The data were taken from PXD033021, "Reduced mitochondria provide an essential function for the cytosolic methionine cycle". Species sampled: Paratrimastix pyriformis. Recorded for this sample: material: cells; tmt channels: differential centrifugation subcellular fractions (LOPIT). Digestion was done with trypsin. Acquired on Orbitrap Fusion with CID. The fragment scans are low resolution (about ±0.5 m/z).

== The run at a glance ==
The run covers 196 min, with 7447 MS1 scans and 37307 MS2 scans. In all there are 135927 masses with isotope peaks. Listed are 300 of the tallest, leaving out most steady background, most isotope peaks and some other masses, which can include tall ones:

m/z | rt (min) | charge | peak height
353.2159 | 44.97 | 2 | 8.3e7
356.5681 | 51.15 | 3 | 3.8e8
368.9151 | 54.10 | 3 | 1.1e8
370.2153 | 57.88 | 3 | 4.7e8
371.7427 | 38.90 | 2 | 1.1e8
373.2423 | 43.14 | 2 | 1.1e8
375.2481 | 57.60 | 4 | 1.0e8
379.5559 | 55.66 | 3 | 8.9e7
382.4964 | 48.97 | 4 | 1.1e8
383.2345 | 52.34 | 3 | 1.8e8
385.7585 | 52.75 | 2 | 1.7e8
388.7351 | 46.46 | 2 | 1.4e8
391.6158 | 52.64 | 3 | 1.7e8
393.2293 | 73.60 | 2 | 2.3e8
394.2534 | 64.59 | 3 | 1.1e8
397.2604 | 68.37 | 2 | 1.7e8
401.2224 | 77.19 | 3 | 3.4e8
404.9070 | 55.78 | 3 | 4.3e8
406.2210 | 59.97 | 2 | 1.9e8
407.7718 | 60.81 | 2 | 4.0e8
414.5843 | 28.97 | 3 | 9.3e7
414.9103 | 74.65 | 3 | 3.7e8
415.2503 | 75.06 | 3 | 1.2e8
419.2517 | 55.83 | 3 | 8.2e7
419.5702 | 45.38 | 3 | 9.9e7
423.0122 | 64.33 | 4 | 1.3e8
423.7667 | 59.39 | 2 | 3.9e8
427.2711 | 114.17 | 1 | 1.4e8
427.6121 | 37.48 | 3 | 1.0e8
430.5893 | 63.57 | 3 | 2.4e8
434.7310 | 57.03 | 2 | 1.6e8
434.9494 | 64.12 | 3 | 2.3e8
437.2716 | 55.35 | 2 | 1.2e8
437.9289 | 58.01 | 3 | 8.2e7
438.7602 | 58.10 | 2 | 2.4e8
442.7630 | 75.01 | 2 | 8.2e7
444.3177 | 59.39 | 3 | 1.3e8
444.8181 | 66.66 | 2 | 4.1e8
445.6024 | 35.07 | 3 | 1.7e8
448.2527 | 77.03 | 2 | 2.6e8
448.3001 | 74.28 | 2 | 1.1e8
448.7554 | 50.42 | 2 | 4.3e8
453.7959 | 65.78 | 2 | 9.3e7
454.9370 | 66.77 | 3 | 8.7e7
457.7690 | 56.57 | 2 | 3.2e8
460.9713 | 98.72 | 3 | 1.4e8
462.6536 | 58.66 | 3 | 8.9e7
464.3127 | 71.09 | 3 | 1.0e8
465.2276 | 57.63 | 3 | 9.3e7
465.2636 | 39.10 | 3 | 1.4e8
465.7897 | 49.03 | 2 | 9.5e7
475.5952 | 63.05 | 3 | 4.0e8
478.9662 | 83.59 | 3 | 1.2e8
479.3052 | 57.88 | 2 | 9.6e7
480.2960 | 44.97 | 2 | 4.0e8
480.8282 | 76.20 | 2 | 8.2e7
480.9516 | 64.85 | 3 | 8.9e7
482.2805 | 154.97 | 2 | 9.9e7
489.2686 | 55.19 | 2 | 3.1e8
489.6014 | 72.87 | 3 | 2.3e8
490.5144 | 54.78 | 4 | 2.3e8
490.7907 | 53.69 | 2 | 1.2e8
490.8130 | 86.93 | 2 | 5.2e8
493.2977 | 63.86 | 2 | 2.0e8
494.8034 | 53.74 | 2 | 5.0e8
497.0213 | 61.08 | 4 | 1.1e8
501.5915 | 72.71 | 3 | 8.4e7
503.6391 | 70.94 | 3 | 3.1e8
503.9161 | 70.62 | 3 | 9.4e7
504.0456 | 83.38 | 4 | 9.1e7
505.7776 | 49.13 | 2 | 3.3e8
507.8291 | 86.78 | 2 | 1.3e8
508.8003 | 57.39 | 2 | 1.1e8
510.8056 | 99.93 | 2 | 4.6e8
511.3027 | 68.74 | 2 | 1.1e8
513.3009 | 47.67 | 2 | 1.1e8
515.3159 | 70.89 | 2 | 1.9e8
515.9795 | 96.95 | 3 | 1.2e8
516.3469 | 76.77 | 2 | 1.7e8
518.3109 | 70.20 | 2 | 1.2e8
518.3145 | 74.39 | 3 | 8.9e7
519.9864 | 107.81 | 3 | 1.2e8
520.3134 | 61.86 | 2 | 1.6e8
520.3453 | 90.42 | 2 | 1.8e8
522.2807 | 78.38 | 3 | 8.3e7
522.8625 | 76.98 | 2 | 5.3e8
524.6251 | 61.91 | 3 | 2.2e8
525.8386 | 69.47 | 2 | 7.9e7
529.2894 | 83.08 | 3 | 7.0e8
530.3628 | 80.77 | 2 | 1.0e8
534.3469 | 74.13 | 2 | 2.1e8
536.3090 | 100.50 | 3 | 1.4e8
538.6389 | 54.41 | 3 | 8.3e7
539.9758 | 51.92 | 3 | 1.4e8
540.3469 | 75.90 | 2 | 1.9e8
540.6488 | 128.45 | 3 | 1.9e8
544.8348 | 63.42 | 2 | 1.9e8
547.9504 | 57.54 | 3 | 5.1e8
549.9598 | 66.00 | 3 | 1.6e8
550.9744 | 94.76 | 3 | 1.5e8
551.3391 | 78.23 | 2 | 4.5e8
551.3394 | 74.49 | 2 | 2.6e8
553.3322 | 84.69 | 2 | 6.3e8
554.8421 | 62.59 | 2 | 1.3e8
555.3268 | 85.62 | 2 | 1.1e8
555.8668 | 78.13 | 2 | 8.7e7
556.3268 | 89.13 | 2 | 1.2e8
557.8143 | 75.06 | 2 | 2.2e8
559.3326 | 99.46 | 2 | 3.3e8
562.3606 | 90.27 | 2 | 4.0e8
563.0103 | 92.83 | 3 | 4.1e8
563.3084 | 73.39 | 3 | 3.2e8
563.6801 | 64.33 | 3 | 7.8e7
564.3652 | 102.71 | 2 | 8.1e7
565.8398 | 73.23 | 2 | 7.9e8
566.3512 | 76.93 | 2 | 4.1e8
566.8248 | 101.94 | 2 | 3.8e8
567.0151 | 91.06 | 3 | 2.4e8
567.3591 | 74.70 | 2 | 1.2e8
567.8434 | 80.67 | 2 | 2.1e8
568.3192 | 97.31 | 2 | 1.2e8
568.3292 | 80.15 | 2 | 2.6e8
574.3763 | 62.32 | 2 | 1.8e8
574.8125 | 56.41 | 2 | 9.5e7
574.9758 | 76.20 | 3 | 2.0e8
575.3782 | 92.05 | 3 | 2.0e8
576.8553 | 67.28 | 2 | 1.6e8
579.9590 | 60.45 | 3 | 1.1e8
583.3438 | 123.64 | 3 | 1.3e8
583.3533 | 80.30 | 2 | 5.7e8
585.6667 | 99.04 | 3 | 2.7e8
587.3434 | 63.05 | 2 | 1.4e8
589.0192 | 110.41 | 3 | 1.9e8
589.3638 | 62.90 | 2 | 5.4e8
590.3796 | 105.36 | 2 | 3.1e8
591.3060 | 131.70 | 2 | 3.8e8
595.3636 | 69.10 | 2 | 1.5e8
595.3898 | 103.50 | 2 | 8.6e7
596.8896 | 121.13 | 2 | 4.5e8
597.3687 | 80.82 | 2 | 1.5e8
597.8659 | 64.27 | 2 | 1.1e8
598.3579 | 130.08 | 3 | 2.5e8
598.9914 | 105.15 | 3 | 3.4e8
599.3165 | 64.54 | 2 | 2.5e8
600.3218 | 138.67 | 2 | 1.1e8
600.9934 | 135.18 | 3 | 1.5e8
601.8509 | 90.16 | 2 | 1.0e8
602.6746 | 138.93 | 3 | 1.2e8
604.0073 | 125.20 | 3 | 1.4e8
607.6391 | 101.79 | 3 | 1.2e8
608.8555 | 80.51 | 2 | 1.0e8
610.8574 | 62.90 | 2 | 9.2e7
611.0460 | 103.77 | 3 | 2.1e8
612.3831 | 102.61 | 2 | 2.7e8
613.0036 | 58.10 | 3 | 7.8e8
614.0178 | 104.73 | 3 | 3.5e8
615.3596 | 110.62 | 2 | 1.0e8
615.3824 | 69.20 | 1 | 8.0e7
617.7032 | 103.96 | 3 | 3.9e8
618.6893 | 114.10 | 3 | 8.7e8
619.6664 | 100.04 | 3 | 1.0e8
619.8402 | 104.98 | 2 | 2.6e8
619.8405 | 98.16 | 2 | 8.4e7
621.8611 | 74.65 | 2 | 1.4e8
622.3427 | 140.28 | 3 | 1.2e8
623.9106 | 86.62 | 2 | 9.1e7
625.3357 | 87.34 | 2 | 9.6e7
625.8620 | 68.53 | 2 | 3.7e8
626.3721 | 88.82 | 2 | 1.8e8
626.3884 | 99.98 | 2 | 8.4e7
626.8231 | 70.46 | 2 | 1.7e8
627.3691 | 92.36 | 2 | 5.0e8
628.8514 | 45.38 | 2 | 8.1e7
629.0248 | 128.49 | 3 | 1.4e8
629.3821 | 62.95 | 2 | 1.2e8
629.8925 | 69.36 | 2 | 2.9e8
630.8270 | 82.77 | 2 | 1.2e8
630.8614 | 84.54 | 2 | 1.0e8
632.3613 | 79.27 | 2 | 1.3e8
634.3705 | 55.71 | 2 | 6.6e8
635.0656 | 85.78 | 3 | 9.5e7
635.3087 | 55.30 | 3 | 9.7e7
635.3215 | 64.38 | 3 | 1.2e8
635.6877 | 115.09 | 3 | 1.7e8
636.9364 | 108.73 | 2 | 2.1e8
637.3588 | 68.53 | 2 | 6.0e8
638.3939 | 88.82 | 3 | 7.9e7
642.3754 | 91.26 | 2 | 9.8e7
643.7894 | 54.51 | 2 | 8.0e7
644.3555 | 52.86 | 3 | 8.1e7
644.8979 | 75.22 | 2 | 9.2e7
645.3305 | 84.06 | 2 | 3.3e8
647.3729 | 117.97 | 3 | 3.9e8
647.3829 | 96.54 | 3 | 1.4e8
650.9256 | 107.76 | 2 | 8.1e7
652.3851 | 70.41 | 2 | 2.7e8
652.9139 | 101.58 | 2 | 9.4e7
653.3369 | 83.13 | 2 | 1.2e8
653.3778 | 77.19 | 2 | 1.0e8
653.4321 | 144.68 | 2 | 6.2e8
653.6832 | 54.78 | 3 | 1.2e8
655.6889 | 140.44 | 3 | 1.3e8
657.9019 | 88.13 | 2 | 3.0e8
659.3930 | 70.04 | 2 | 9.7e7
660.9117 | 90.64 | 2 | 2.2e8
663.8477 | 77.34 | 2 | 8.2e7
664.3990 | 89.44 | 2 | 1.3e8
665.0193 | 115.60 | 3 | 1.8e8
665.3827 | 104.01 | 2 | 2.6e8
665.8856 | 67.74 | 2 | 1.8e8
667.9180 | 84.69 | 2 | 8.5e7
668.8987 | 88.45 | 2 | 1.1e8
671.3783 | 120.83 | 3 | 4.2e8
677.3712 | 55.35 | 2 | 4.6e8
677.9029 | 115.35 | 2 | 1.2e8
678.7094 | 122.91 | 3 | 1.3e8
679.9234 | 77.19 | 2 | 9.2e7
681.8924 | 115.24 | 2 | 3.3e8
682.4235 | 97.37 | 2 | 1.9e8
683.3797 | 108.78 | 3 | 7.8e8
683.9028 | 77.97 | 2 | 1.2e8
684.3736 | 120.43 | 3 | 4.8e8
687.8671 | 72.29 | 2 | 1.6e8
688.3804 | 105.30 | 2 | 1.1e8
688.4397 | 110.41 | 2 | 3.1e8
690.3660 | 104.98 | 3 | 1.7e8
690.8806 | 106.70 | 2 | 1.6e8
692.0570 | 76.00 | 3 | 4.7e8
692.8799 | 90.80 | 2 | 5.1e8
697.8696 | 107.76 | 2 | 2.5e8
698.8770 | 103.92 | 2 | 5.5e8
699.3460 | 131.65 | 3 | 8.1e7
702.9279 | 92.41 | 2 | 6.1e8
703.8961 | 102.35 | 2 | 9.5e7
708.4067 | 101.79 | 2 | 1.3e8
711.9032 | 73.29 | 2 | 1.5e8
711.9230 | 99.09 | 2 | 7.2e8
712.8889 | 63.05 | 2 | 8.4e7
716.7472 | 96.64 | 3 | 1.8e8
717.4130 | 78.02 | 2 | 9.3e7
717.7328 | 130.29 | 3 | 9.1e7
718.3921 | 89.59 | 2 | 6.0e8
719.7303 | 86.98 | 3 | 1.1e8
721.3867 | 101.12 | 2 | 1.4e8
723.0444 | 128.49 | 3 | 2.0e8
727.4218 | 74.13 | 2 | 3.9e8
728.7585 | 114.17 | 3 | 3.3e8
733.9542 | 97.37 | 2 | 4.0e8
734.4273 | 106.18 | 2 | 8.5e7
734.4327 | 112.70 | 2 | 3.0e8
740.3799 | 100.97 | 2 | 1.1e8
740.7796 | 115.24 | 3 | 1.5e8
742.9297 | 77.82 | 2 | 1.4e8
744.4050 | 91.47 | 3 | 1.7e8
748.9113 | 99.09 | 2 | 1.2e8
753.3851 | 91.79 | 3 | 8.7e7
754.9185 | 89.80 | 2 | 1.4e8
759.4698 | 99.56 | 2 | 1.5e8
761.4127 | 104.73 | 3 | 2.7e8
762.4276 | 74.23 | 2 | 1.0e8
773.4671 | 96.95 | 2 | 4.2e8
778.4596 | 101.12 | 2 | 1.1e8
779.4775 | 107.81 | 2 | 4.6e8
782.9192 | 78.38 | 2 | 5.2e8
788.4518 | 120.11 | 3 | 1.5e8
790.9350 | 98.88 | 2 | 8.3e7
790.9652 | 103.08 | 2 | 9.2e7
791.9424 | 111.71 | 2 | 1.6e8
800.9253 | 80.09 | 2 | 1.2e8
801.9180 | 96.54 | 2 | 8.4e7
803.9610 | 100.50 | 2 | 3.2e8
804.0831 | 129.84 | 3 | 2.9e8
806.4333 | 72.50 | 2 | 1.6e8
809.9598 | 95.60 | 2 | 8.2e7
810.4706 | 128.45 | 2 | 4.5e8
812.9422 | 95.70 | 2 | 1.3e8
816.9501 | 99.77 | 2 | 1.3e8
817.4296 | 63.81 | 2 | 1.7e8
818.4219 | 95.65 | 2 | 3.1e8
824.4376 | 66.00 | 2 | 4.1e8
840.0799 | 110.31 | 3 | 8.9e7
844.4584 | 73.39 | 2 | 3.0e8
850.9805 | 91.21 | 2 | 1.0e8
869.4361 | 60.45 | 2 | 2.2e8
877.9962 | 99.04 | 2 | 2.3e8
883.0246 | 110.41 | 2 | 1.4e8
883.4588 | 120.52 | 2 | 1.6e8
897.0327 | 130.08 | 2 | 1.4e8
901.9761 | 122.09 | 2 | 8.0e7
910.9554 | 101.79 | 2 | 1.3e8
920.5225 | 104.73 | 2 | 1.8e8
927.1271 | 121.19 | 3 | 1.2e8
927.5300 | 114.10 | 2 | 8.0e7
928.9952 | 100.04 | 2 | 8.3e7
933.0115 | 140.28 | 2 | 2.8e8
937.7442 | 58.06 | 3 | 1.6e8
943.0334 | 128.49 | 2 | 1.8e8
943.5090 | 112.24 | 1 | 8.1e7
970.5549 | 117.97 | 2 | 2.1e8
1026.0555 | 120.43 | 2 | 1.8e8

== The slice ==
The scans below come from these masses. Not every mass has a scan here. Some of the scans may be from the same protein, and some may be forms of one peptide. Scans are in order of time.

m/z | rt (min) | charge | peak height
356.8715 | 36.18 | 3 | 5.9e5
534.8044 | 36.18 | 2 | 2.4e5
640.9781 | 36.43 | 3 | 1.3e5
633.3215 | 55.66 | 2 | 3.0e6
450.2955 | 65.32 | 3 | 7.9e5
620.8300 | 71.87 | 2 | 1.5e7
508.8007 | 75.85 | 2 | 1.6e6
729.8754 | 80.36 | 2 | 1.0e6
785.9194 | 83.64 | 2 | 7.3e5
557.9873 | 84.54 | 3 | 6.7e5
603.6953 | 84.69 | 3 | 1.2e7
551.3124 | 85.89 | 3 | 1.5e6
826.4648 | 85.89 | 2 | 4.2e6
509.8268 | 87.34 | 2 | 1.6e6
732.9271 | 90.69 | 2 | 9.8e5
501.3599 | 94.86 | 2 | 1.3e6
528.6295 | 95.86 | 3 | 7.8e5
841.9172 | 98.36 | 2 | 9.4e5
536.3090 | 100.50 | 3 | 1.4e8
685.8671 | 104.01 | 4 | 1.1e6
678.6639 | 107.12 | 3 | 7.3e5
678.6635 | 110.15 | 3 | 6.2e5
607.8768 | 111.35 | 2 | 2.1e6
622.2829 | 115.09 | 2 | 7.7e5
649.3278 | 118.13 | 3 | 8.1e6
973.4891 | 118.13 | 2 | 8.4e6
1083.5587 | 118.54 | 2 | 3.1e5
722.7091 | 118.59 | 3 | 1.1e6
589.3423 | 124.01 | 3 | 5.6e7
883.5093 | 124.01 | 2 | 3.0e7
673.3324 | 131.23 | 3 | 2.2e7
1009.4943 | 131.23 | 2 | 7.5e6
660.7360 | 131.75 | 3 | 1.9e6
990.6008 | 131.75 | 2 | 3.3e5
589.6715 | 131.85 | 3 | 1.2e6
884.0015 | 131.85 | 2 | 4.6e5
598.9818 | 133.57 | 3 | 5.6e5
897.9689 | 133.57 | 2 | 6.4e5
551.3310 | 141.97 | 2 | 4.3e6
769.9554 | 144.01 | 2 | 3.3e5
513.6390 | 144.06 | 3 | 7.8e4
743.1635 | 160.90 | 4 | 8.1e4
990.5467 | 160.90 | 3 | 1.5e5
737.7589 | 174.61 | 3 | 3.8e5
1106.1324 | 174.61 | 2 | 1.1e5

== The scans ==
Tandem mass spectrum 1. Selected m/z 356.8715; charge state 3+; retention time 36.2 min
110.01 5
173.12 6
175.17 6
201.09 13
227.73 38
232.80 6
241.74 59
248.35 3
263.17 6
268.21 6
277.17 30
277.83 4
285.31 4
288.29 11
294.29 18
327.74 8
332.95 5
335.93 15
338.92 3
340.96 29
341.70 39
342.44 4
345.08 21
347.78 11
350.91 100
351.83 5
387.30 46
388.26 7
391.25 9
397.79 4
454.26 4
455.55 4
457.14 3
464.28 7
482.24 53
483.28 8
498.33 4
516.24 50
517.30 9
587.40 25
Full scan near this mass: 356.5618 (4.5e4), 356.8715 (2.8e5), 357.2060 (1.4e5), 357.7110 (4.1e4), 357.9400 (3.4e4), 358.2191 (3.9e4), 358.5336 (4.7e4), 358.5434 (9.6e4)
Peptide: [TMT6plex]-DHAEVLR
Probability: 0.99
Fragment assignments:
imm H: 110.01
y1: 175.17
b2(2+): 241.74
b3(2+): 277.17
y2: 288.29
y5(2+): 294.29
b4(2+): 341.70
b1: 345.08
precursor-H2O(3+): 350.91
y3: 387.30
y3 isotope: 388.26
b5(2+): 391.25
a2: 454.26
b2-H2O: 464.28
b2: 482.24
b2 isotope: 483.28
y4-H2O: 498.33
y4: 516.24
y4 isotope: 517.30
y5: 587.40

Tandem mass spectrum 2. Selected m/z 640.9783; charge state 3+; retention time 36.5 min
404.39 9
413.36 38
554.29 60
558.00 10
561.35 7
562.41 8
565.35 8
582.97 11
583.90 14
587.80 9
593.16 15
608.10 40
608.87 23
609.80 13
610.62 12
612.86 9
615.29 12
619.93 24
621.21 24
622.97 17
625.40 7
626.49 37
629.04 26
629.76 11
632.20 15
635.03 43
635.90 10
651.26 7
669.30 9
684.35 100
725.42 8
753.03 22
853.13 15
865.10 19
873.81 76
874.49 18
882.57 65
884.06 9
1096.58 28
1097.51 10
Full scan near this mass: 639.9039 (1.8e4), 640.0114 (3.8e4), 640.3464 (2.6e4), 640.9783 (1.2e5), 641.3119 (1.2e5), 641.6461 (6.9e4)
Peptide: [TMT6plex]-AC[Carbamidomethyl]TYQQDRDHIER
Probability: 0.95
Fragment assignments:
y6-H2O(2+): 404.39
y6(2+): 413.36
y4: 554.29
b3: 562.41
b8(2+): 626.49
precursor-H2O(3+): 635.03
y5-H2O: 651.26
y5: 669.30
b9(2+): 684.35
b4: 725.42
b10(2+): 753.03
b12-H2O(2+): 865.10
b12(2+): 873.81
b7: 1096.58
b7 isotope: 1097.51

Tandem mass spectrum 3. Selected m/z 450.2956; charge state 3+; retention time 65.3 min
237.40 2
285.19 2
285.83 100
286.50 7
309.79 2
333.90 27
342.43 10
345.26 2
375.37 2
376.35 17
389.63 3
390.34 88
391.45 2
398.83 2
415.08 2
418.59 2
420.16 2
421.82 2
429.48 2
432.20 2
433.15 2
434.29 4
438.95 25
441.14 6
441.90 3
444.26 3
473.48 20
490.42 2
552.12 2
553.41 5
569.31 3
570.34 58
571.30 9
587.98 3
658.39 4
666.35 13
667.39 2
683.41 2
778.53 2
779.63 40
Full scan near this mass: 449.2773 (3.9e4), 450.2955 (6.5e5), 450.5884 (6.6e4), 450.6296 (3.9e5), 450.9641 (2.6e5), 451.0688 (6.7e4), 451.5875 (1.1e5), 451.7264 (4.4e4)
Peptide: [TMT6plex]-HSVILPPK[TMT6plex]
Probability: 0.99
Fragment assignments:
y2(2+): 237.40
y3(2+): 285.83
b4(2+): 333.90
y4(2+): 342.43
y1: 376.35
b5(2+): 390.34
b6(2+): 438.95
y2: 473.48
y3: 570.34
y3 isotope: 571.30
b4: 666.35
b4 isotope: 667.39
b5: 779.63

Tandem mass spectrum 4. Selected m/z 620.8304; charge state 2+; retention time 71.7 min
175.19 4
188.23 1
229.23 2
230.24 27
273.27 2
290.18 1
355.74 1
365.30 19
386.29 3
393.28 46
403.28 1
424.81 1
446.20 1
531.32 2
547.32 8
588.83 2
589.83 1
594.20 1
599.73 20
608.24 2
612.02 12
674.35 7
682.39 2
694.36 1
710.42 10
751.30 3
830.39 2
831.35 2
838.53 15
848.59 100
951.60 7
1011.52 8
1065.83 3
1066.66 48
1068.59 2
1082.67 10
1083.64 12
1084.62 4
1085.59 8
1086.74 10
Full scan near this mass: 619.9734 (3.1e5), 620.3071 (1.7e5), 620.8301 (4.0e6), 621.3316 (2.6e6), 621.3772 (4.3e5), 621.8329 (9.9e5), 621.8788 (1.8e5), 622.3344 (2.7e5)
Peptide: [TMT6plex]-YPGYQLDR
Probability: 0.99
Fragment assignments:
y1: 175.19
y2-NH3: 273.27
y2: 290.18
a1: 365.30
y3-NH3: 386.29
b1: 393.28
y3: 403.28
b3: 547.32
precursor-H2O(2+): 612.02
b4: 710.42
y6: 751.30
y7-NH3: 831.35
b5: 838.53
y7: 848.59
b6: 951.60
b7: 1066.66

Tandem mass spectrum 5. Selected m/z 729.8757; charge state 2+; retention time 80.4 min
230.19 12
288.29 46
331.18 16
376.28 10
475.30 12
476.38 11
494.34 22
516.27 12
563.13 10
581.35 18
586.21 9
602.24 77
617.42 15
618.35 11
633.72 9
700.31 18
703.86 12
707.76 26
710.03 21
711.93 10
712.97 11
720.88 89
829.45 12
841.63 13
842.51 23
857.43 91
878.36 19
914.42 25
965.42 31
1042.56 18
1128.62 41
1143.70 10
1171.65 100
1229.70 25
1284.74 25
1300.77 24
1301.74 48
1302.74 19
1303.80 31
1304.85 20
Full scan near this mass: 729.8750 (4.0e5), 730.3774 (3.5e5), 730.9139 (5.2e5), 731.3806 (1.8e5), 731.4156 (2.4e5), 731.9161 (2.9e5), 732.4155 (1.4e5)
Peptide: [TMT6plex]-TYSFEGQELR
Probability: 0.99
Fragment assignments:
y2: 288.29
b1: 331.18
b2: 494.34
b3: 581.35
y5: 602.24
a4: 700.31
precursor-H2O(2+): 720.88
a5: 829.45
b5: 857.43
y7: 878.36
b6: 914.42
y8: 965.42
b7: 1042.56
y9: 1128.62
b8: 1171.65
b9: 1284.74

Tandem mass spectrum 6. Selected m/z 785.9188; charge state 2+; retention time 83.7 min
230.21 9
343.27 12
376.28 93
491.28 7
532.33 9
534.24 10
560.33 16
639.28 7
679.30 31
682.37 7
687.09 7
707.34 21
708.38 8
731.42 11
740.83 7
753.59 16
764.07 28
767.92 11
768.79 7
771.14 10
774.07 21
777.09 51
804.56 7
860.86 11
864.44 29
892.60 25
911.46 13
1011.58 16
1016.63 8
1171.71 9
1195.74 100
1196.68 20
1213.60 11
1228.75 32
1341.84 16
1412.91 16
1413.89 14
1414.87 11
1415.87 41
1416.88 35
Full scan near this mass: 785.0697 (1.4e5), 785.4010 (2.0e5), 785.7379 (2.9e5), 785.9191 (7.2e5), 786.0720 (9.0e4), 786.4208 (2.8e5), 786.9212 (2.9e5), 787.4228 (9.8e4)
Peptide: [TMT6plex]-LGC[Carbamidomethyl]FGQSTDK[TMT6plex]
Probability: 0.99
Fragment assignments:
b1: 343.27
y1: 376.28
y2: 491.28
a3: 532.33
b3: 560.33
y4: 679.30
b4: 707.34
b4 isotope: 708.38
precursor-H2O(2+): 777.09
y6: 864.44
b6: 892.60
y7: 1011.58
y8: 1171.71
b9: 1195.74
b9 isotope: 1196.68
y9: 1228.75

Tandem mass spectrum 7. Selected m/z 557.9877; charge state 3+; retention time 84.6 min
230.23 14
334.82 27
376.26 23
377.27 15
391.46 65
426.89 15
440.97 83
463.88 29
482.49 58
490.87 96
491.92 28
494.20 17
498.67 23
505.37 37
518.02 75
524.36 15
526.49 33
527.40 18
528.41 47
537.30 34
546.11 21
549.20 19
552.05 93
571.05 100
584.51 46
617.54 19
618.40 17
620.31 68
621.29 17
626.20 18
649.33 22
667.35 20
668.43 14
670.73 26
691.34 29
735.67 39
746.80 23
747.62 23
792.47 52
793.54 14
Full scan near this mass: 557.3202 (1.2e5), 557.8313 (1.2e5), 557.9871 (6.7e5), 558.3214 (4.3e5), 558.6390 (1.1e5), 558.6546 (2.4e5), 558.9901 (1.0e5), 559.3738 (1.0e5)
Peptide: [TMT6plex]-LGHMLVTADEK[TMT6plex]
Probability: 0.99
Fragment assignments:
b4(2+): 334.82
y1: 376.26
b5(2+): 391.46
b6(2+): 440.97
y2: 505.37
b3: 537.30
precursor-H2O(3+): 552.05
b9(2+): 584.51
y3: 620.31
y3 isotope: 621.29
b10(2+): 649.33
y4: 691.34
y5: 792.47
y5 isotope: 793.54

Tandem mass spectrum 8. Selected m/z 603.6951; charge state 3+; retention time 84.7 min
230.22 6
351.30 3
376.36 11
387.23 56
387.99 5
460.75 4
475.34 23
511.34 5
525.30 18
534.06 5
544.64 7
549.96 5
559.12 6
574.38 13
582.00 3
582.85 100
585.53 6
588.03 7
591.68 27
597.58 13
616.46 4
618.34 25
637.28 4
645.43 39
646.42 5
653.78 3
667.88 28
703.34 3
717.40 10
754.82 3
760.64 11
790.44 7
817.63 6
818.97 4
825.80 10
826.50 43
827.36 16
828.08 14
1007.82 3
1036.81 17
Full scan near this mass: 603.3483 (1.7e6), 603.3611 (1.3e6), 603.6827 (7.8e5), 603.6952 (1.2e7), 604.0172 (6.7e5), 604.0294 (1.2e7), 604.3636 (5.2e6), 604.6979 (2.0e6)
Peptide: unidentified

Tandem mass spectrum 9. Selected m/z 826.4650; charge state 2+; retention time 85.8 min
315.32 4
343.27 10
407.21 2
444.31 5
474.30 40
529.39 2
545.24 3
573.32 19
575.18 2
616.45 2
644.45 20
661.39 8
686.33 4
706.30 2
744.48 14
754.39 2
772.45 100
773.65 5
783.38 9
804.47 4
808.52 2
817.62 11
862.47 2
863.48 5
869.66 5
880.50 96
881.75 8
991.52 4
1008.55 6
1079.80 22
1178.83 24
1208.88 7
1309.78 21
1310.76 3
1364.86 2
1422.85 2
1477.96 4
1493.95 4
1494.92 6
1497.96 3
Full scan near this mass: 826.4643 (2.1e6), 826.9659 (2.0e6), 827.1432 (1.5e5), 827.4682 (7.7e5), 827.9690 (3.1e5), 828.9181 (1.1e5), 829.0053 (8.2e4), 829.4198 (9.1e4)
Peptide: [TMT6plex]-ITEAQPPPDSVIR
Probability: 0.99
Fragment assignments:
a1: 315.32
b1: 343.27
b2: 444.31
y4: 474.30
a3: 545.24
b3: 573.32
a4: 616.45
b4: 644.45
y6: 686.33
a5: 744.48
b5-H2O: 754.39
b5: 772.45
b5 isotope: 773.65
y7: 783.38
precursor-H2O(2+): 817.62
y8-H2O: 862.47
y8-NH3: 863.48
b6: 869.66
y8: 880.50
y9-NH3: 991.52
y9: 1008.55
y10: 1079.80
b9: 1178.83
y11: 1208.88
y12: 1309.78
y12 isotope: 1310.76
b11: 1364.86
b12: 1477.96

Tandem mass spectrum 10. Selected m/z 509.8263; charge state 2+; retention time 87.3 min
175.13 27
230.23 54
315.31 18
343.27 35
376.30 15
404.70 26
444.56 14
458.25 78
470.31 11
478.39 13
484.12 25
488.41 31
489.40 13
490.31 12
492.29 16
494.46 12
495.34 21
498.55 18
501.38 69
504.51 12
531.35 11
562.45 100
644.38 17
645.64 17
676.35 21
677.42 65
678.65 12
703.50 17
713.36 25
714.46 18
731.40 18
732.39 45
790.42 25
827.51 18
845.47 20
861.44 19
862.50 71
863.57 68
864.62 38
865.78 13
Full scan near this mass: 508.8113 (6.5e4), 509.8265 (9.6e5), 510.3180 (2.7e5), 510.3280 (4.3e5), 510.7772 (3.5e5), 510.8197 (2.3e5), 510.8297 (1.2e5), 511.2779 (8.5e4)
Peptide: [TMT6plex]-LTSLSLR
Probability: 0.45
Alternative assignments: [TMT6plex]-ITSLSLR (prob. 0.45); [TMT6plex]-ITSISIR (prob. 0.05)
Fragment assignments, taking the likeliest candidate:
y1: 175.13
a1: 315.31
b1: 343.27
b2: 444.56
y4-H2O: 470.31
y4: 488.41
y4 isotope: 489.40
b3: 531.35
b4: 644.38
y6: 676.35
b5-H2O: 713.36
b5: 731.40

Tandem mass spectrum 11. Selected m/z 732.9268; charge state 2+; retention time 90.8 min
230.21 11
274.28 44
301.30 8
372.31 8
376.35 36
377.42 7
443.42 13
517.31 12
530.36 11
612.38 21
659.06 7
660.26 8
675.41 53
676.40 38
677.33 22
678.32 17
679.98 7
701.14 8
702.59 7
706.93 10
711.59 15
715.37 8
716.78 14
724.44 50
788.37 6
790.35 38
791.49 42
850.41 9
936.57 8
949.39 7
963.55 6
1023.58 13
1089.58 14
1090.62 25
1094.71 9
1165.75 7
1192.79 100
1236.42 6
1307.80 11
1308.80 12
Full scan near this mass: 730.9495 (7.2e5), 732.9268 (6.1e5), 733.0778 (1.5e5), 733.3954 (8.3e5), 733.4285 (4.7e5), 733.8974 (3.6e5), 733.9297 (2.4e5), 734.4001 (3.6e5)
Peptide: [TMT6plex]-AAASFIPSDK[TMT6plex]
Probability: 0.99
Fragment assignments:
b1: 301.30
b2: 372.31
y1: 376.35
y1 isotope: 377.42
b3: 443.42
b4: 530.36
y4: 675.41
y5: 788.37
b6: 790.35
b9: 1089.58

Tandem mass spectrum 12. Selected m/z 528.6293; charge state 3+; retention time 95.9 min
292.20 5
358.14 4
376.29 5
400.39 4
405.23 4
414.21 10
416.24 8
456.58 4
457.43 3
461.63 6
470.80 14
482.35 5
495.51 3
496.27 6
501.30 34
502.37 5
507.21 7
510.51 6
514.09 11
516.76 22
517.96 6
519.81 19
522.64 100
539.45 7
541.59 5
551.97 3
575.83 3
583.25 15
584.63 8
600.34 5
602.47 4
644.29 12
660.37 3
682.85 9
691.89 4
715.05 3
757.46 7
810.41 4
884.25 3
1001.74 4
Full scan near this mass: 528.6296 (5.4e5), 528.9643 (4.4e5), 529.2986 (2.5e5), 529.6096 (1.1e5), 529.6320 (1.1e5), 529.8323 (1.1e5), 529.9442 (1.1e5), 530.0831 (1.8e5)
Peptide: [TMT6plex]-DHTPFLLDQIR
Probability: 0.98
Fragment assignments:
b3(2+): 292.20
b5-H2O(2+): 405.23
b5(2+) or y10(3+): 414.21
y3: 416.24
b6(2+): 470.80
b2: 482.35
y8(2+): 501.30
precursor-H2O(3+): 522.64
y9(2+): 551.97
b8-H2O(2+): 575.83
b3: 583.25
y5: 644.29
y6: 757.46

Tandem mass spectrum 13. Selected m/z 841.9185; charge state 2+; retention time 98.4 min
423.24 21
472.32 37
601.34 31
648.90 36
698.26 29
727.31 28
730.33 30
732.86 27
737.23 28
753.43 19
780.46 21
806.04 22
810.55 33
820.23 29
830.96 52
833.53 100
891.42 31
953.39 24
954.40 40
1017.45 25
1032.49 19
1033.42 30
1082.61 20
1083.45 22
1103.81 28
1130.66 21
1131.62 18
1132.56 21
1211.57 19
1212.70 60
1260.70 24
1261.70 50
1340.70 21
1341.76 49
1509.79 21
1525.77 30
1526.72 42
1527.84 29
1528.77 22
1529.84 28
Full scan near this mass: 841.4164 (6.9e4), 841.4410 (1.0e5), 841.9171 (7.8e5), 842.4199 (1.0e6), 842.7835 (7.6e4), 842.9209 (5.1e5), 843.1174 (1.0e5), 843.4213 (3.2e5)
Peptide: [TMT6plex]-LEEEGMNVETFR
Probability: 0.99
Fragment assignments:
y3: 423.24
b2: 472.32
b3: 601.34
b4: 730.33
y8: 953.39
b7: 1032.49
y9: 1082.61
y10: 1211.57
b9: 1260.70
y11: 1340.70

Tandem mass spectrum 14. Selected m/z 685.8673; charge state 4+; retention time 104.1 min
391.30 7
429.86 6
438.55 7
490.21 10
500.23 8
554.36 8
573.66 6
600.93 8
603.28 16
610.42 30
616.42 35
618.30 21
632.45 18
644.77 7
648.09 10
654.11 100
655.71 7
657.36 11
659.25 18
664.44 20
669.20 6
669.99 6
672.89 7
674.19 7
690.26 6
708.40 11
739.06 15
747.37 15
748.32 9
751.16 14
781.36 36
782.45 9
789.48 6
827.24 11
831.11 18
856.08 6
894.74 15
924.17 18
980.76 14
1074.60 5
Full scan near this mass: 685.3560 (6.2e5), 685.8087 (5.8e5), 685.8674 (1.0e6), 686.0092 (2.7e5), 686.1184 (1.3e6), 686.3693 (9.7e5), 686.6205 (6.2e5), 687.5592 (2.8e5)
Peptide: [TMT6plex]-K[TMT6plex]RPSDGVDYPSWLYQDLSR
Probability: 0.98
Fragment assignments:
y6(2+): 391.30
y4: 490.21
b12(3+): 616.42
y5: 618.30
b13(3+): 654.11
b8(2+): 657.36
b14(3+): 708.40
b9(2+): 739.06
b15(3+): 751.16
y6: 781.36
y6 isotope: 782.45
b17(3+): 827.24
b11(2+): 831.11
b12(2+): 924.17
b13(2+): 980.76

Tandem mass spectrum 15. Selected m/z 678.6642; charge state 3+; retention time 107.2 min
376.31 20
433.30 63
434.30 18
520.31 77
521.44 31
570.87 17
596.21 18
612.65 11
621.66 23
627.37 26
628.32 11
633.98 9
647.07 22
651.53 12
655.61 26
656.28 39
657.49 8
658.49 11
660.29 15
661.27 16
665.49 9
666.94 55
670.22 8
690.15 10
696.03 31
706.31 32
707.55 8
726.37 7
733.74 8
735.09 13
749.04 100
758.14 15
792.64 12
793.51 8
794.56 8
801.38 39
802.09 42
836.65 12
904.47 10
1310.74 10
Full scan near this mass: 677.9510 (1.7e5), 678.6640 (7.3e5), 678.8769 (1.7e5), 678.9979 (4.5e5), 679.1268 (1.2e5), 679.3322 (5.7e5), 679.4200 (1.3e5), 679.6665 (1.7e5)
Peptide: [TMT6plex]-VASMEDMM[Oxidation]TSWSGK[TMT6plex]
Probability: 0.50
Alternative assignments: [TMT6plex]-VASM[Oxidation]EDMMTSWSGK[TMT6plex] (prob. 0.20); [TMT6plex]-VASMEDM[Oxidation]MTSWSGK[TMT6plex] (prob. 0.15)
Fragment assignments, taking the likeliest candidate:
y1: 376.31
y2: 433.30
y2 isotope: 434.30
y3: 520.31
b8(2+): 570.87
b9(2+): 621.66
y4: 706.31
b11-H2O(2+): 749.04
b11(2+): 758.14
b12(2+): 801.38

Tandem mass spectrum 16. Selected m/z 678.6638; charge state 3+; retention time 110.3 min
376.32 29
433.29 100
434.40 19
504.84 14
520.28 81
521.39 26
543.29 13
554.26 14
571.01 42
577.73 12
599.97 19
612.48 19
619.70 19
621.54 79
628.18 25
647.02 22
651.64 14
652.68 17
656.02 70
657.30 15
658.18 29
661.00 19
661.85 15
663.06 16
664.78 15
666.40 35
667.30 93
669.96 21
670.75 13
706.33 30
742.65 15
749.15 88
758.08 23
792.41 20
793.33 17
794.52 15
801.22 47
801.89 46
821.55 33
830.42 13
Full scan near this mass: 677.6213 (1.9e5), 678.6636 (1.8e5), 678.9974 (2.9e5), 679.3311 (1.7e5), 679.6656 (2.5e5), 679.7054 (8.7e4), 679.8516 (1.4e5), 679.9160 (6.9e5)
Peptide: [TMT6plex]-VASMEDMM[Oxidation]TSWSGK[TMT6plex]
Probability: 0.40
Alternative assignments: [TMT6plex]-VASMEDM[Oxidation]MTSWSGK[TMT6plex] (prob. 0.30); [TMT6plex]-VASM[Oxidation]EDMMTSWSGK[TMT6plex] (prob. 0.20)
Fragment assignments, taking the likeliest candidate:
y1: 376.32
y2: 433.29
y2 isotope: 434.40
y3: 520.28
b8(2+): 571.01
b9(2+): 621.54
b10-H2O(2+): 656.02
b10(2+): 664.78
y4: 706.33
b11(2+): 758.08
b12(2+): 801.22

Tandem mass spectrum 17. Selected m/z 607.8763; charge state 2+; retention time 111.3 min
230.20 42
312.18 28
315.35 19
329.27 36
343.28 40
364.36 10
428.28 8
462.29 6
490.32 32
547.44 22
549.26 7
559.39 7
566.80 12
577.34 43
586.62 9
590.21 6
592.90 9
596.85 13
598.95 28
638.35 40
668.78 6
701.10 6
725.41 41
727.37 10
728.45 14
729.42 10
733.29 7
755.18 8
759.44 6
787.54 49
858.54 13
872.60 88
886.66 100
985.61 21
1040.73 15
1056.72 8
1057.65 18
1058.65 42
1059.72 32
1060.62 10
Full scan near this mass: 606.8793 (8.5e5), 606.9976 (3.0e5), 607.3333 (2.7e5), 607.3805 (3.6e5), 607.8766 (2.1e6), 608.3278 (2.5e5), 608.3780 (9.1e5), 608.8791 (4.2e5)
Peptide: [TMT6plex]-LFSPIVPGR
Probability: 0.99
Fragment assignments:
y3-NH3: 312.18
a1: 315.35
y3: 329.27
b1: 343.28
y4: 428.28
a2: 462.29
b2: 490.32
a3: 549.26
b3-H2O: 559.39
b3: 577.34
precursor-H2O(2+): 598.95
y6: 638.35
y7: 725.41
a5: 759.44
b5: 787.54
a6: 858.54
y8: 872.60
b6: 886.66
b8: 1040.73

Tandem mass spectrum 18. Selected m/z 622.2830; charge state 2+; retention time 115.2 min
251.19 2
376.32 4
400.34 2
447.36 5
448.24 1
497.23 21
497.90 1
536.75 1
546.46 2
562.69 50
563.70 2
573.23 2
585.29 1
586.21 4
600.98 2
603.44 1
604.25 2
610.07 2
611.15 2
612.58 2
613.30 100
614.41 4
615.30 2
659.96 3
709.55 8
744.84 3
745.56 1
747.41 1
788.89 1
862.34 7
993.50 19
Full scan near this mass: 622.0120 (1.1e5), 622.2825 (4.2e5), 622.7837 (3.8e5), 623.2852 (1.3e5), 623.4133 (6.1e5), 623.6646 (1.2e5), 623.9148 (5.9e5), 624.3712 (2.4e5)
Peptide: [TMT6plex]-VASMEDMMT
Probability: 0.95
Fragment assignments:
y2: 251.19
b2: 400.34
y4: 497.23
precursor-H2O(2+): 613.30
b5: 747.41
b6: 862.34
b7: 993.50

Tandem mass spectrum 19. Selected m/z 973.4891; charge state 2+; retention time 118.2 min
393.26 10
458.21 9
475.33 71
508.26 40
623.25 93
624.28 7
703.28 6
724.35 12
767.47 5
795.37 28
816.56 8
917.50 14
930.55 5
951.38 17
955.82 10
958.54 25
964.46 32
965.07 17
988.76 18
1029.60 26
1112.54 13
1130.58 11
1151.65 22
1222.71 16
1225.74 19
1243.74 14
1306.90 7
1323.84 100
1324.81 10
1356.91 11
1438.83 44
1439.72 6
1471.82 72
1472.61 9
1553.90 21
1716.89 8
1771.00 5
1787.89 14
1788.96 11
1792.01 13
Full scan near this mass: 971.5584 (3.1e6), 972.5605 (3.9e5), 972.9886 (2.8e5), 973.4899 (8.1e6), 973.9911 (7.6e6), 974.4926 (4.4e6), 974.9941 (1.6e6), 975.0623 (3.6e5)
Peptide: [TMT6plex]-YDDTAYATILDNSVR
Probability: 0.99
Fragment assignments:
b1: 393.26
y4-NH3: 458.21
y4: 475.33
b2: 508.26
b3: 623.25
b3 isotope: 624.28
y6: 703.28
b4: 724.35
a5: 767.47
b5: 795.37
y7: 816.56
y8: 917.50
a6: 930.55
b6: 958.54
precursor-H2O(2+): 964.46
y9: 988.76
b7: 1029.60
b8-H2O: 1112.54
b8: 1130.58
y10: 1151.65
y11: 1222.71
b9-H2O: 1225.74
b9: 1243.74
y12-NH3: 1306.90
y12: 1323.84
y12 isotope: 1324.81
b10: 1356.91
y13: 1438.83
y13 isotope: 1439.72
b11: 1471.82
y14: 1553.90

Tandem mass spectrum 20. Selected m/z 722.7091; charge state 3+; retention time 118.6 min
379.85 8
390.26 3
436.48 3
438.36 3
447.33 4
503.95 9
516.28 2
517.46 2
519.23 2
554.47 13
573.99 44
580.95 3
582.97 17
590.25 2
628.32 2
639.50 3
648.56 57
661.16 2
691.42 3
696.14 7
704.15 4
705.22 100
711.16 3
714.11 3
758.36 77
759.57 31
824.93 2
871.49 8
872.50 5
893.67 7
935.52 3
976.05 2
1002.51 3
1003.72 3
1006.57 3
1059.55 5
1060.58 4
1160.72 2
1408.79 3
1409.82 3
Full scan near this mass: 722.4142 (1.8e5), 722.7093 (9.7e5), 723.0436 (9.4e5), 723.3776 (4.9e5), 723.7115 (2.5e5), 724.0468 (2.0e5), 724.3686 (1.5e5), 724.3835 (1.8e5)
Peptide: [TMT6plex]-TTTC[Carbamidomethyl]SILTGMIPAAEGSAR
Probability: 0.99
Fragment assignments:
y8(2+): 379.85
y4: 390.26
y9(2+): 436.48
b7(2+): 503.95
y5: 519.23
b8(2+): 554.47
b9-H2O(2+): 573.99
y12(2+): 580.95
b9(2+): 582.97
y6: 590.25
b10-H2O(2+): 639.50
b10(2+): 648.56
b11(2+): 705.22
y8: 758.36
y9: 871.49
y9 isotope: 872.50
y10: 1002.51
b7: 1006.57
y11: 1059.55
y12: 1160.72
b11: 1408.79
b11 isotope: 1409.82

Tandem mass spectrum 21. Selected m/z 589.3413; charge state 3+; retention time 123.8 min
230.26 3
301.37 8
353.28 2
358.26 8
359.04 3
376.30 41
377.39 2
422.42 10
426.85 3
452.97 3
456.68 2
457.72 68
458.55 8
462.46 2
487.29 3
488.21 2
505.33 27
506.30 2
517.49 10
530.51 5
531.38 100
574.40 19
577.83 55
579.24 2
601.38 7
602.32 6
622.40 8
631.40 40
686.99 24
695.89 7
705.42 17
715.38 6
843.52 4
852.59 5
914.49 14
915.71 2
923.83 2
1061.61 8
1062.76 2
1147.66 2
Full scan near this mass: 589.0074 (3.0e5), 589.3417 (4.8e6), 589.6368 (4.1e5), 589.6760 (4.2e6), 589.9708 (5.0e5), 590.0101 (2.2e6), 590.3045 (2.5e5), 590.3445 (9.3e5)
Peptide: [TMT6plex]-TAEAIQAFISEK[TMT6plex]
Probability: 0.99
Fragment assignments:
y4(2+): 353.28
y1: 376.30
y1 isotope: 377.39
b6(2+): 422.42
y5(2+): 426.85
b7(2+): 457.72
y6(2+): 462.46
y2-H2O: 487.29
y2: 505.33
y2 isotope: 506.30
y7-H2O(2+): 517.49
b8(2+) or b3: 531.38
b10-H2O(2+): 622.40
b10(2+): 631.40
b11-H2O(2+): 686.99
b11(2+): 695.89
y4: 705.42
b5: 715.38
b6: 843.52
y5: 852.59
b7: 914.49
b8: 1061.61
b8 isotope: 1062.76

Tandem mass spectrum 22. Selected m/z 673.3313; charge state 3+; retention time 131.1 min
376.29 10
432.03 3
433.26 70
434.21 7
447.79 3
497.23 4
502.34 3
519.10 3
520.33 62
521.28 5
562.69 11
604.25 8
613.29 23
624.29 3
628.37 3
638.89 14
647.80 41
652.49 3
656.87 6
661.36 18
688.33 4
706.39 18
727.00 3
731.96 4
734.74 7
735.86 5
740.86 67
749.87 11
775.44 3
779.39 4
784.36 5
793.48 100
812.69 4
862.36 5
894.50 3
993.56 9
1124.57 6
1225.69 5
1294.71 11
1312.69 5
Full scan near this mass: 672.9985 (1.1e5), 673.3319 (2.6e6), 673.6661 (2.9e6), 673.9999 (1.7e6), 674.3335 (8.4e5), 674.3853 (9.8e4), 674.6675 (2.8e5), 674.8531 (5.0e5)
Peptide: [TMT6plex]-VASMEDMMTSWSGK[TMT6plex]
Probability: 0.99
Fragment assignments:
y1: 376.29
y2: 433.26
y2 isotope: 434.21
y6(2+): 447.79
b7(2+): 497.23
y3-H2O: 502.34
y3: 520.33
y3 isotope: 521.28
b8(2+): 562.69
b9-H2O(2+): 604.25
b9(2+): 613.29
b10-H2O(2+): 647.80
b10(2+): 656.87
y4-H2O: 688.33
y4: 706.39
b11-H2O(2+): 740.86
b11(2+): 749.87
y5-H2O: 775.44
b12-H2O(2+): 784.36
y5: 793.48
b6: 862.36
y6: 894.50
b7: 993.56
b8: 1124.57
b9: 1225.69
b10-H2O: 1294.71
b10: 1312.69

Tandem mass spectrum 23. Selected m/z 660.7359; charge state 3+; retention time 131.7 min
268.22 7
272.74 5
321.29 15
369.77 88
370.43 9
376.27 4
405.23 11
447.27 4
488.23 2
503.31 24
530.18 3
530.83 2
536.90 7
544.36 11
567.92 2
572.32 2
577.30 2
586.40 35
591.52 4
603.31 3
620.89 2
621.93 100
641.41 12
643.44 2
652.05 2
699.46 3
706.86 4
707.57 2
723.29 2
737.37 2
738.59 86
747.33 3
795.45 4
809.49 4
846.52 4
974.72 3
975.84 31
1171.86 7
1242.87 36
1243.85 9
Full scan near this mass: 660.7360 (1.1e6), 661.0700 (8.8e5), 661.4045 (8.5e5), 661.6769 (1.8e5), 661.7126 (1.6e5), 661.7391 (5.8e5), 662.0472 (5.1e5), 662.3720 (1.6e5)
Peptide: [TMT6plex]-LLGSFVEPVAPPPAK[TMT6plex]
Probability: 0.99
Fragment assignments:
y3(2+): 272.74
y4(2+): 321.29
y5(2+): 369.77
y1: 376.27
y6(2+): 405.23
y2: 447.27
b7(2+): 488.23
y8(2+): 503.31
b8(2+): 536.90
y3: 544.36
y9(2+): 567.92
b9-H2O(2+): 577.30
b9(2+): 586.40
b10(2+): 621.93
y4: 641.41
y5: 738.59
b5: 747.33
y6: 809.49
b6: 846.52
b10: 1242.87
b10 isotope: 1243.85

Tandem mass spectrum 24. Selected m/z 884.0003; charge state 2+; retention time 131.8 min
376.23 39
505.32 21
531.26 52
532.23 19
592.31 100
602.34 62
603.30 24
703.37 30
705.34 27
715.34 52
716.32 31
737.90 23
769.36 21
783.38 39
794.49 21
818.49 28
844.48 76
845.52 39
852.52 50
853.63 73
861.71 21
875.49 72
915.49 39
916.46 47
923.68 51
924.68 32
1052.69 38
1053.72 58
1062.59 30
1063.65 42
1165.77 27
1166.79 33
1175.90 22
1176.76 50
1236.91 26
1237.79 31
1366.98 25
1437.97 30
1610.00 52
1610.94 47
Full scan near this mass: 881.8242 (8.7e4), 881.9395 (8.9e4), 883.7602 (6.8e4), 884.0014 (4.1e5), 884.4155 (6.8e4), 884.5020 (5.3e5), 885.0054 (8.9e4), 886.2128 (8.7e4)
Relative to scan 21, this peptide measures about 0.98 Da heavier. The peaks in common include scan 21's b5, y1, y2, y4 and y5.
Peptide: [TMT6plex]-TAEAIQ[Deamidated]AFISEK[TMT6plex]
Probability: 0.99
Fragment assignments:
y1: 376.23
y2: 505.32
b3: 531.26
b3 isotope: 532.23
y3: 592.31
b4: 602.34
b4 isotope: 603.30
y4: 705.34
b5: 715.34
b5 isotope: 716.32
b6: 844.48
b6 isotope: 845.52
y5: 852.52
b7: 915.49
y6: 923.68
y6 isotope: 924.68
y7: 1052.69
b8: 1062.59
y8: 1165.77

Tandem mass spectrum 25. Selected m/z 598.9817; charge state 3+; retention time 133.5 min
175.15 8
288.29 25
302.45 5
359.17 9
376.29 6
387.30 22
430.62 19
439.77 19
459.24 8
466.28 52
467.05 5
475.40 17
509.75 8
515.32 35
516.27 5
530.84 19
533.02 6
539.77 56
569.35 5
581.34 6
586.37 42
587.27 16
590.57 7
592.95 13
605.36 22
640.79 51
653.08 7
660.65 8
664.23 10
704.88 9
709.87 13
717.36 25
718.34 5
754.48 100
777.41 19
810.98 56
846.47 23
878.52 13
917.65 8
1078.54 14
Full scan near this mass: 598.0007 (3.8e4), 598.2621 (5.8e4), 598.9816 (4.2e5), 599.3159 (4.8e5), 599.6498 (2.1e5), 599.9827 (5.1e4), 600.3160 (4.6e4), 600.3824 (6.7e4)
Peptide: [TMT6plex]-TSDMLTAEMAQVLR
Probability: 0.99
Fragment assignments:
y1: 175.15
y2: 288.29
y6(2+): 359.17
y3: 387.30
b6(2+): 439.77
y8(2+): 459.24
b7-H2O(2+): 466.28
b7(2+): 475.40
y9(2+): 509.75
y4: 515.32
y4 isotope: 516.27
b8-H2O(2+): 530.84
b8(2+): 539.77
y5-NH3: 569.35
y5: 586.37
y5 isotope: 587.27
precursor-H2O(3+): 592.95
b9(2+): 605.36
b10(2+): 640.79
b4: 664.23
b11(2+): 704.88
y6: 717.36
y6 isotope: 718.34
b12(2+): 754.48
b5: 777.41
b13(2+): 810.98
y7: 846.47
b6: 878.52
y8: 917.65
b8: 1078.54

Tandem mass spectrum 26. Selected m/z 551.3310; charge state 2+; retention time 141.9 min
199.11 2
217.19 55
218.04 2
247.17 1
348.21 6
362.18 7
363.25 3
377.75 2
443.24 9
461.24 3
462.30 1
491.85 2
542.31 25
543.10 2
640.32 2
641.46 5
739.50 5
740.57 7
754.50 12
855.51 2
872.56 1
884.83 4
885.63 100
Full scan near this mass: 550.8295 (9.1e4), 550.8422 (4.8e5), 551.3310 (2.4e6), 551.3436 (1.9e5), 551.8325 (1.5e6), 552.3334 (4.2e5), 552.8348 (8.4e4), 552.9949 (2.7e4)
Peptide: [TMT6plex]-LLGGALMPT
Probability: 0.85
Fragment assignments:
y2-H2O: 199.11
y2: 217.19
y3: 348.21
y4-H2O: 443.24
y4: 461.24
y4 isotope: 462.30
precursor-H2O(2+): 542.31
b5: 641.46
b6: 754.50
b7: 885.63

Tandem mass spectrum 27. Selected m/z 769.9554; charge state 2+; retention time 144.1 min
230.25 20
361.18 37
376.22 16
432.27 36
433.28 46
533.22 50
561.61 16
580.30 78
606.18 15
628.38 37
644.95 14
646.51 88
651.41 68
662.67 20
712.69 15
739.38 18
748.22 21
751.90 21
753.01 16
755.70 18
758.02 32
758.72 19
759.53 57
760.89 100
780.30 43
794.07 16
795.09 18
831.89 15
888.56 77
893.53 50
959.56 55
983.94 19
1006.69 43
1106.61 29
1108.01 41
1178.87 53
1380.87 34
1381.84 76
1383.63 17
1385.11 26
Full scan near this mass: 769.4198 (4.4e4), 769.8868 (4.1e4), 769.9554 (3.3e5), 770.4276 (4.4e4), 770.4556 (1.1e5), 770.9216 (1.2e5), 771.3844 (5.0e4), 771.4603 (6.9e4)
Peptide: [TMT6plex]-MATLLEAFGK[TMT6plex]
Probability: 0.99
Fragment assignments:
b1: 361.18
y1: 376.22
b2: 432.27
y2: 433.28
b3: 533.22
y3: 580.30
b4-H2O: 628.38
b4: 646.51
y4: 651.41
b5: 759.53
precursor-H2O(2+): 760.89
y5: 780.30
b6: 888.56
y6: 893.53
b7: 959.56
y7: 1006.69
b8: 1106.61
y8: 1108.01
y9: 1178.87

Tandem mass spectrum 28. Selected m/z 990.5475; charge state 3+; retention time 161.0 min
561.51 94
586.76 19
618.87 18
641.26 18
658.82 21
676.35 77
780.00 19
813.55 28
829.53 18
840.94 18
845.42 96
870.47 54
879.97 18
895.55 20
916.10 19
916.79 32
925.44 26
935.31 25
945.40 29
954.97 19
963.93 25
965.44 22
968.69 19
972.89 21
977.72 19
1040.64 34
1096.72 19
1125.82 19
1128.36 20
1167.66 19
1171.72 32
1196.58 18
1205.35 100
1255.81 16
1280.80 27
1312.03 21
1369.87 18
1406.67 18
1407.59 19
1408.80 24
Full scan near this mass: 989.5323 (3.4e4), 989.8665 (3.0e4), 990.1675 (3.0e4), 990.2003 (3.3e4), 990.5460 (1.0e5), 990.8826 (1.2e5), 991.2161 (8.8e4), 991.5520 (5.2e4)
Peptide: [TMT6plex]-AVQGLNLDMYGGQILALLGHN[Deamidated]GAGK[TMT6plex]
Probability: 0.90
Fragment assignments:
y4: 561.51
y5: 676.35
b13-H2O(2+): 780.00
y6: 813.55
b14(2+): 845.42
y7: 870.47
b8: 1040.64
y9: 1096.72
y10: 1167.66
b9: 1171.72
b21(2+): 1205.35
y11: 1280.80

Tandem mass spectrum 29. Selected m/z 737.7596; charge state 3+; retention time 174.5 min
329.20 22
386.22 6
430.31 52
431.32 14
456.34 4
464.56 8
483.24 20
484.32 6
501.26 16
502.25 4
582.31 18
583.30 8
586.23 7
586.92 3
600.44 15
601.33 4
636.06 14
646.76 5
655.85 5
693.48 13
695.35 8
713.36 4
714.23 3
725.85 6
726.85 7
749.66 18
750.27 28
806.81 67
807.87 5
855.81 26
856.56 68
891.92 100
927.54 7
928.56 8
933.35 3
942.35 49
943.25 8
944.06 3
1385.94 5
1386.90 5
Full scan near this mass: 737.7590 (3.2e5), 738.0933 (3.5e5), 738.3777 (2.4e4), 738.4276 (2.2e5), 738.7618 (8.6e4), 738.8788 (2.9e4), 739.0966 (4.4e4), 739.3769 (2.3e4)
Peptide: [TMT6plex]-ILGGPFLDEVDILVATPGR
Probability: 0.90
Fragment assignments:
y3: 329.20
y4: 430.31
y4 isotope: 431.32
b2: 456.34
y5-H2O: 483.24
y5: 501.26
y5 isotope: 502.25
y6-H2O: 582.31
y6: 600.44
y6 isotope: 601.33
b10(2+): 636.06
b11(2+): 693.48
y7-H2O: 695.35
y7: 713.36
b12(2+): 750.27
b13(2+): 806.81
b14(2+): 855.81
b15(2+): 891.92
b7: 927.54
b16(2+): 942.35
b11: 1385.94

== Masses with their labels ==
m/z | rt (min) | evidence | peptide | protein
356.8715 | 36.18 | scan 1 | [TMT6plex]-DHAEVLR | Ornithine cyclodeaminase (A0ABQ8UAD1)
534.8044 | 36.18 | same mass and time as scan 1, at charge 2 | [TMT6plex]-DHAEVLR | Ornithine cyclodeaminase (A0ABQ8UAD1)
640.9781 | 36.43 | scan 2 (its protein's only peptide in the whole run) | [TMT6plex]-AC[Carbamidomethyl]TYQQDRDHIER | Uncharacterized protein (A0ABQ8UNW9) (rests on one peptide)
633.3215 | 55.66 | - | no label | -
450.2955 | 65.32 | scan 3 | [TMT6plex]-HSVILPPK[TMT6plex] | Ornithine cyclodeaminase (A0ABQ8UAD1)
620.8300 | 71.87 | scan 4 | [TMT6plex]-YPGYQLDR | Beta-amylase (A0ABQ8UFY0)
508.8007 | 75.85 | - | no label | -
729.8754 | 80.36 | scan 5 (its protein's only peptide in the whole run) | [TMT6plex]-TYSFEGQELR | small monomeric GTPase (A0ABQ8UXY5) (rests on one peptide)
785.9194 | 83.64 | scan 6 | [TMT6plex]-LGC[Carbamidomethyl]FGQSTDK[TMT6plex] | Type-4 uracil-DNA glycosylase (A0ABQ8UA58)
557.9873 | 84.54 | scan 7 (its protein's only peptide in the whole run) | [TMT6plex]-LGHMLVTADEK[TMT6plex] | DNA mismatch repair protein Msh6 (A0ABQ8UI41) (rests on one peptide)
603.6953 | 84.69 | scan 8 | no label | -
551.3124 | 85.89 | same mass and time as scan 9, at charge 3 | [TMT6plex]-ITEAQPPPDSVIR | Phosphatidylserine decarboxylase proenzyme 3 (A0ABQ8UDQ2)
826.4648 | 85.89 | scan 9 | [TMT6plex]-ITEAQPPPDSVIR | Phosphatidylserine decarboxylase proenzyme 3 (A0ABQ8UDQ2)
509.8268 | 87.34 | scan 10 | [TMT6plex]-LTSLSLR (I or L uncertain) | Protein HGH1 homolog (A0ABQ8UNR0)
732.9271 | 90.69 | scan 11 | [TMT6plex]-AAASFIPSDK[TMT6plex] | protein disulfide-isomerase (A0ABQ8UI21)
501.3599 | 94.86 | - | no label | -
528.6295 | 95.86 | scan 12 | [TMT6plex]-DHTPFLLDQIR | Type-4 uracil-DNA glycosylase (A0ABQ8UA58)
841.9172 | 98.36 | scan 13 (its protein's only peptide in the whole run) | [TMT6plex]-LEEEGMNVETFR | IC97/Casc1 N-terminal domain-containing protein (A0ABQ8ULF9) (rests on one peptide)
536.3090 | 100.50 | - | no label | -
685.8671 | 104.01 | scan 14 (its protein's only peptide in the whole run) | [TMT6plex]-K[TMT6plex]RPSDGVDYPSWLYQDLSR | E3 ubiquitin-protein ligase CHFR (A0ABQ8UN56) (rests on one peptide)
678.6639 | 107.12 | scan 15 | [TMT6plex]-VASMEDMM[Oxidation]TSWSGK[TMT6plex] (site uncertain) | protein disulfide-isomerase (A0ABQ8UI21)
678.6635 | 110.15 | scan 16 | [TMT6plex]-VASMEDMM[Oxidation]TSWSGK[TMT6plex] (site uncertain) | protein disulfide-isomerase (A0ABQ8UI21)
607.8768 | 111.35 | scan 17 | [TMT6plex]-LFSPIVPGR | Protein HGH1 homolog (A0ABQ8UNR0)
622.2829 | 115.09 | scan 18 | [TMT6plex]-VASMEDMMT | protein disulfide-isomerase (A0ABQ8UI21)
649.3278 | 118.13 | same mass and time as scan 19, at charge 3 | [TMT6plex]-YDDTAYATILDNSVR | Beta-amylase (A0ABQ8UFY0)
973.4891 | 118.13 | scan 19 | [TMT6plex]-YDDTAYATILDNSVR | Beta-amylase (A0ABQ8UFY0)
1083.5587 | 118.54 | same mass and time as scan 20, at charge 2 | [TMT6plex]-TTTC[Carbamidomethyl]SILTGMIPAAEGSAR | ATP-binding cassette sub-family A member 1 (A0ABQ8UU58)
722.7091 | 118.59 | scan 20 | [TMT6plex]-TTTC[Carbamidomethyl]SILTGMIPAAEGSAR | ATP-binding cassette sub-family A member 1 (A0ABQ8UU58)
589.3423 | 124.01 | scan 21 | [TMT6plex]-TAEAIQAFISEK[TMT6plex] | protein disulfide-isomerase (A0ABQ8UI21)
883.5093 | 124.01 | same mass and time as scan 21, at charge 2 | [TMT6plex]-TAEAIQAFISEK[TMT6plex] | protein disulfide-isomerase (A0ABQ8UI21)
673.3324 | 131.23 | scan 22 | [TMT6plex]-VASMEDMMTSWSGK[TMT6plex] | protein disulfide-isomerase (A0ABQ8UI21)
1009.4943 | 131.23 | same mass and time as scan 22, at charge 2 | [TMT6plex]-VASMEDMMTSWSGK[TMT6plex] | protein disulfide-isomerase (A0ABQ8UI21)
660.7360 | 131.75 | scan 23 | [TMT6plex]-LLGSFVEPVAPPPAK[TMT6plex] | Protein HGH1 homolog (A0ABQ8UNR0)
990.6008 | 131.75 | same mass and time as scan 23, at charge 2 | [TMT6plex]-LLGSFVEPVAPPPAK[TMT6plex] | Protein HGH1 homolog (A0ABQ8UNR0)
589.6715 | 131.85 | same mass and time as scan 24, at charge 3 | [TMT6plex]-TAEAIQ[Deamidated]AFISEK[TMT6plex] | protein disulfide-isomerase (A0ABQ8UI21)
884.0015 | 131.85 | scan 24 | [TMT6plex]-TAEAIQ[Deamidated]AFISEK[TMT6plex] | protein disulfide-isomerase (A0ABQ8UI21)
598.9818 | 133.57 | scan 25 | [TMT6plex]-TSDMLTAEMAQVLR | Protein HGH1 homolog (A0ABQ8UNR0)
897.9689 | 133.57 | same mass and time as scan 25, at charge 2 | [TMT6plex]-TSDMLTAEMAQVLR | Protein HGH1 homolog (A0ABQ8UNR0)
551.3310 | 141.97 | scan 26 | [TMT6plex]-LLGGALMPT | protein disulfide-isomerase (A0ABQ8UI21)
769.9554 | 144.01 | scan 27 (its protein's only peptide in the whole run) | [TMT6plex]-MATLLEAFGK[TMT6plex] | Calpain-type cysteine protease (A0ABQ8UMA2) (rests on one peptide)
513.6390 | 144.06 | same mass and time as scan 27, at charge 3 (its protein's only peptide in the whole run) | [TMT6plex]-MATLLEAFGK[TMT6plex] | Calpain-type cysteine protease (A0ABQ8UMA2) (rests on one peptide)
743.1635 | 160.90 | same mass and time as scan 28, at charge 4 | [TMT6plex]-AVQGLNLDMYGGQILALLGHN[Deamidated]GAGK[TMT6plex] | ATP-binding cassette sub-family A member 1 (A0ABQ8UU58)
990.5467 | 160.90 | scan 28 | [TMT6plex]-AVQGLNLDMYGGQILALLGHN[Deamidated]GAGK[TMT6plex] | ATP-binding cassette sub-family A member 1 (A0ABQ8UU58)
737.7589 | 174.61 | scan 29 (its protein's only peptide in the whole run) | [TMT6plex]-ILGGPFLDEVDILVATPGR | ATP-dependent RNA helicase DDX51 (A0ABQ8UEL2) (rests on one peptide)
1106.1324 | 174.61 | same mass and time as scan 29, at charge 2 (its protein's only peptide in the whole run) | [TMT6plex]-ILGGPFLDEVDILVATPGR | ATP-dependent RNA helicase DDX51 (A0ABQ8UEL2) (rests on one peptide)

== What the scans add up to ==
- Scans 1 and 3: 2 peptides of Ornithine cyclodeaminase (PAPYR_8564, A0ABQ8UAD1). These scans cover residues 48-55 and 173-179 of its 330 residues.
- Scans 4 and 19: 2 peptides of Beta-amylase (PAPYR_7290, A0ABQ8UFY0). These scans cover residues 190-197 and 388-402 of its 438 residues.
- Scans 6 and 12: 2 peptides of Type-4 uracil-DNA glycosylase (PAPYR_8726, A0ABQ8UA58). These scans cover residues 56-65 and 165-175 of its 432 residues.
- Scans 10, 17, 23 and 25: 4 peptides of Protein HGH1 homolog (PAPYR_3998, A0ABQ8UNR0). These scans cover residues 109-115 and 149-186 of its 621 residues.
- Scans 11, 15, 16, 18, 21, 22, 24 and 26: 5 peptides of protein disulfide-isomerase (PAPYR_5846, A0ABQ8UI21). These scans cover residues 118-129, 182-191, 252-260 and 293-306 of its 357 residues.
- Scans 20 and 28: 2 peptides of ATP-binding cassette sub-family A member 1 (PAPYR_655, A0ABQ8UU58). These scans cover residues 471-495 and 1506-1524 of its 1825 residues.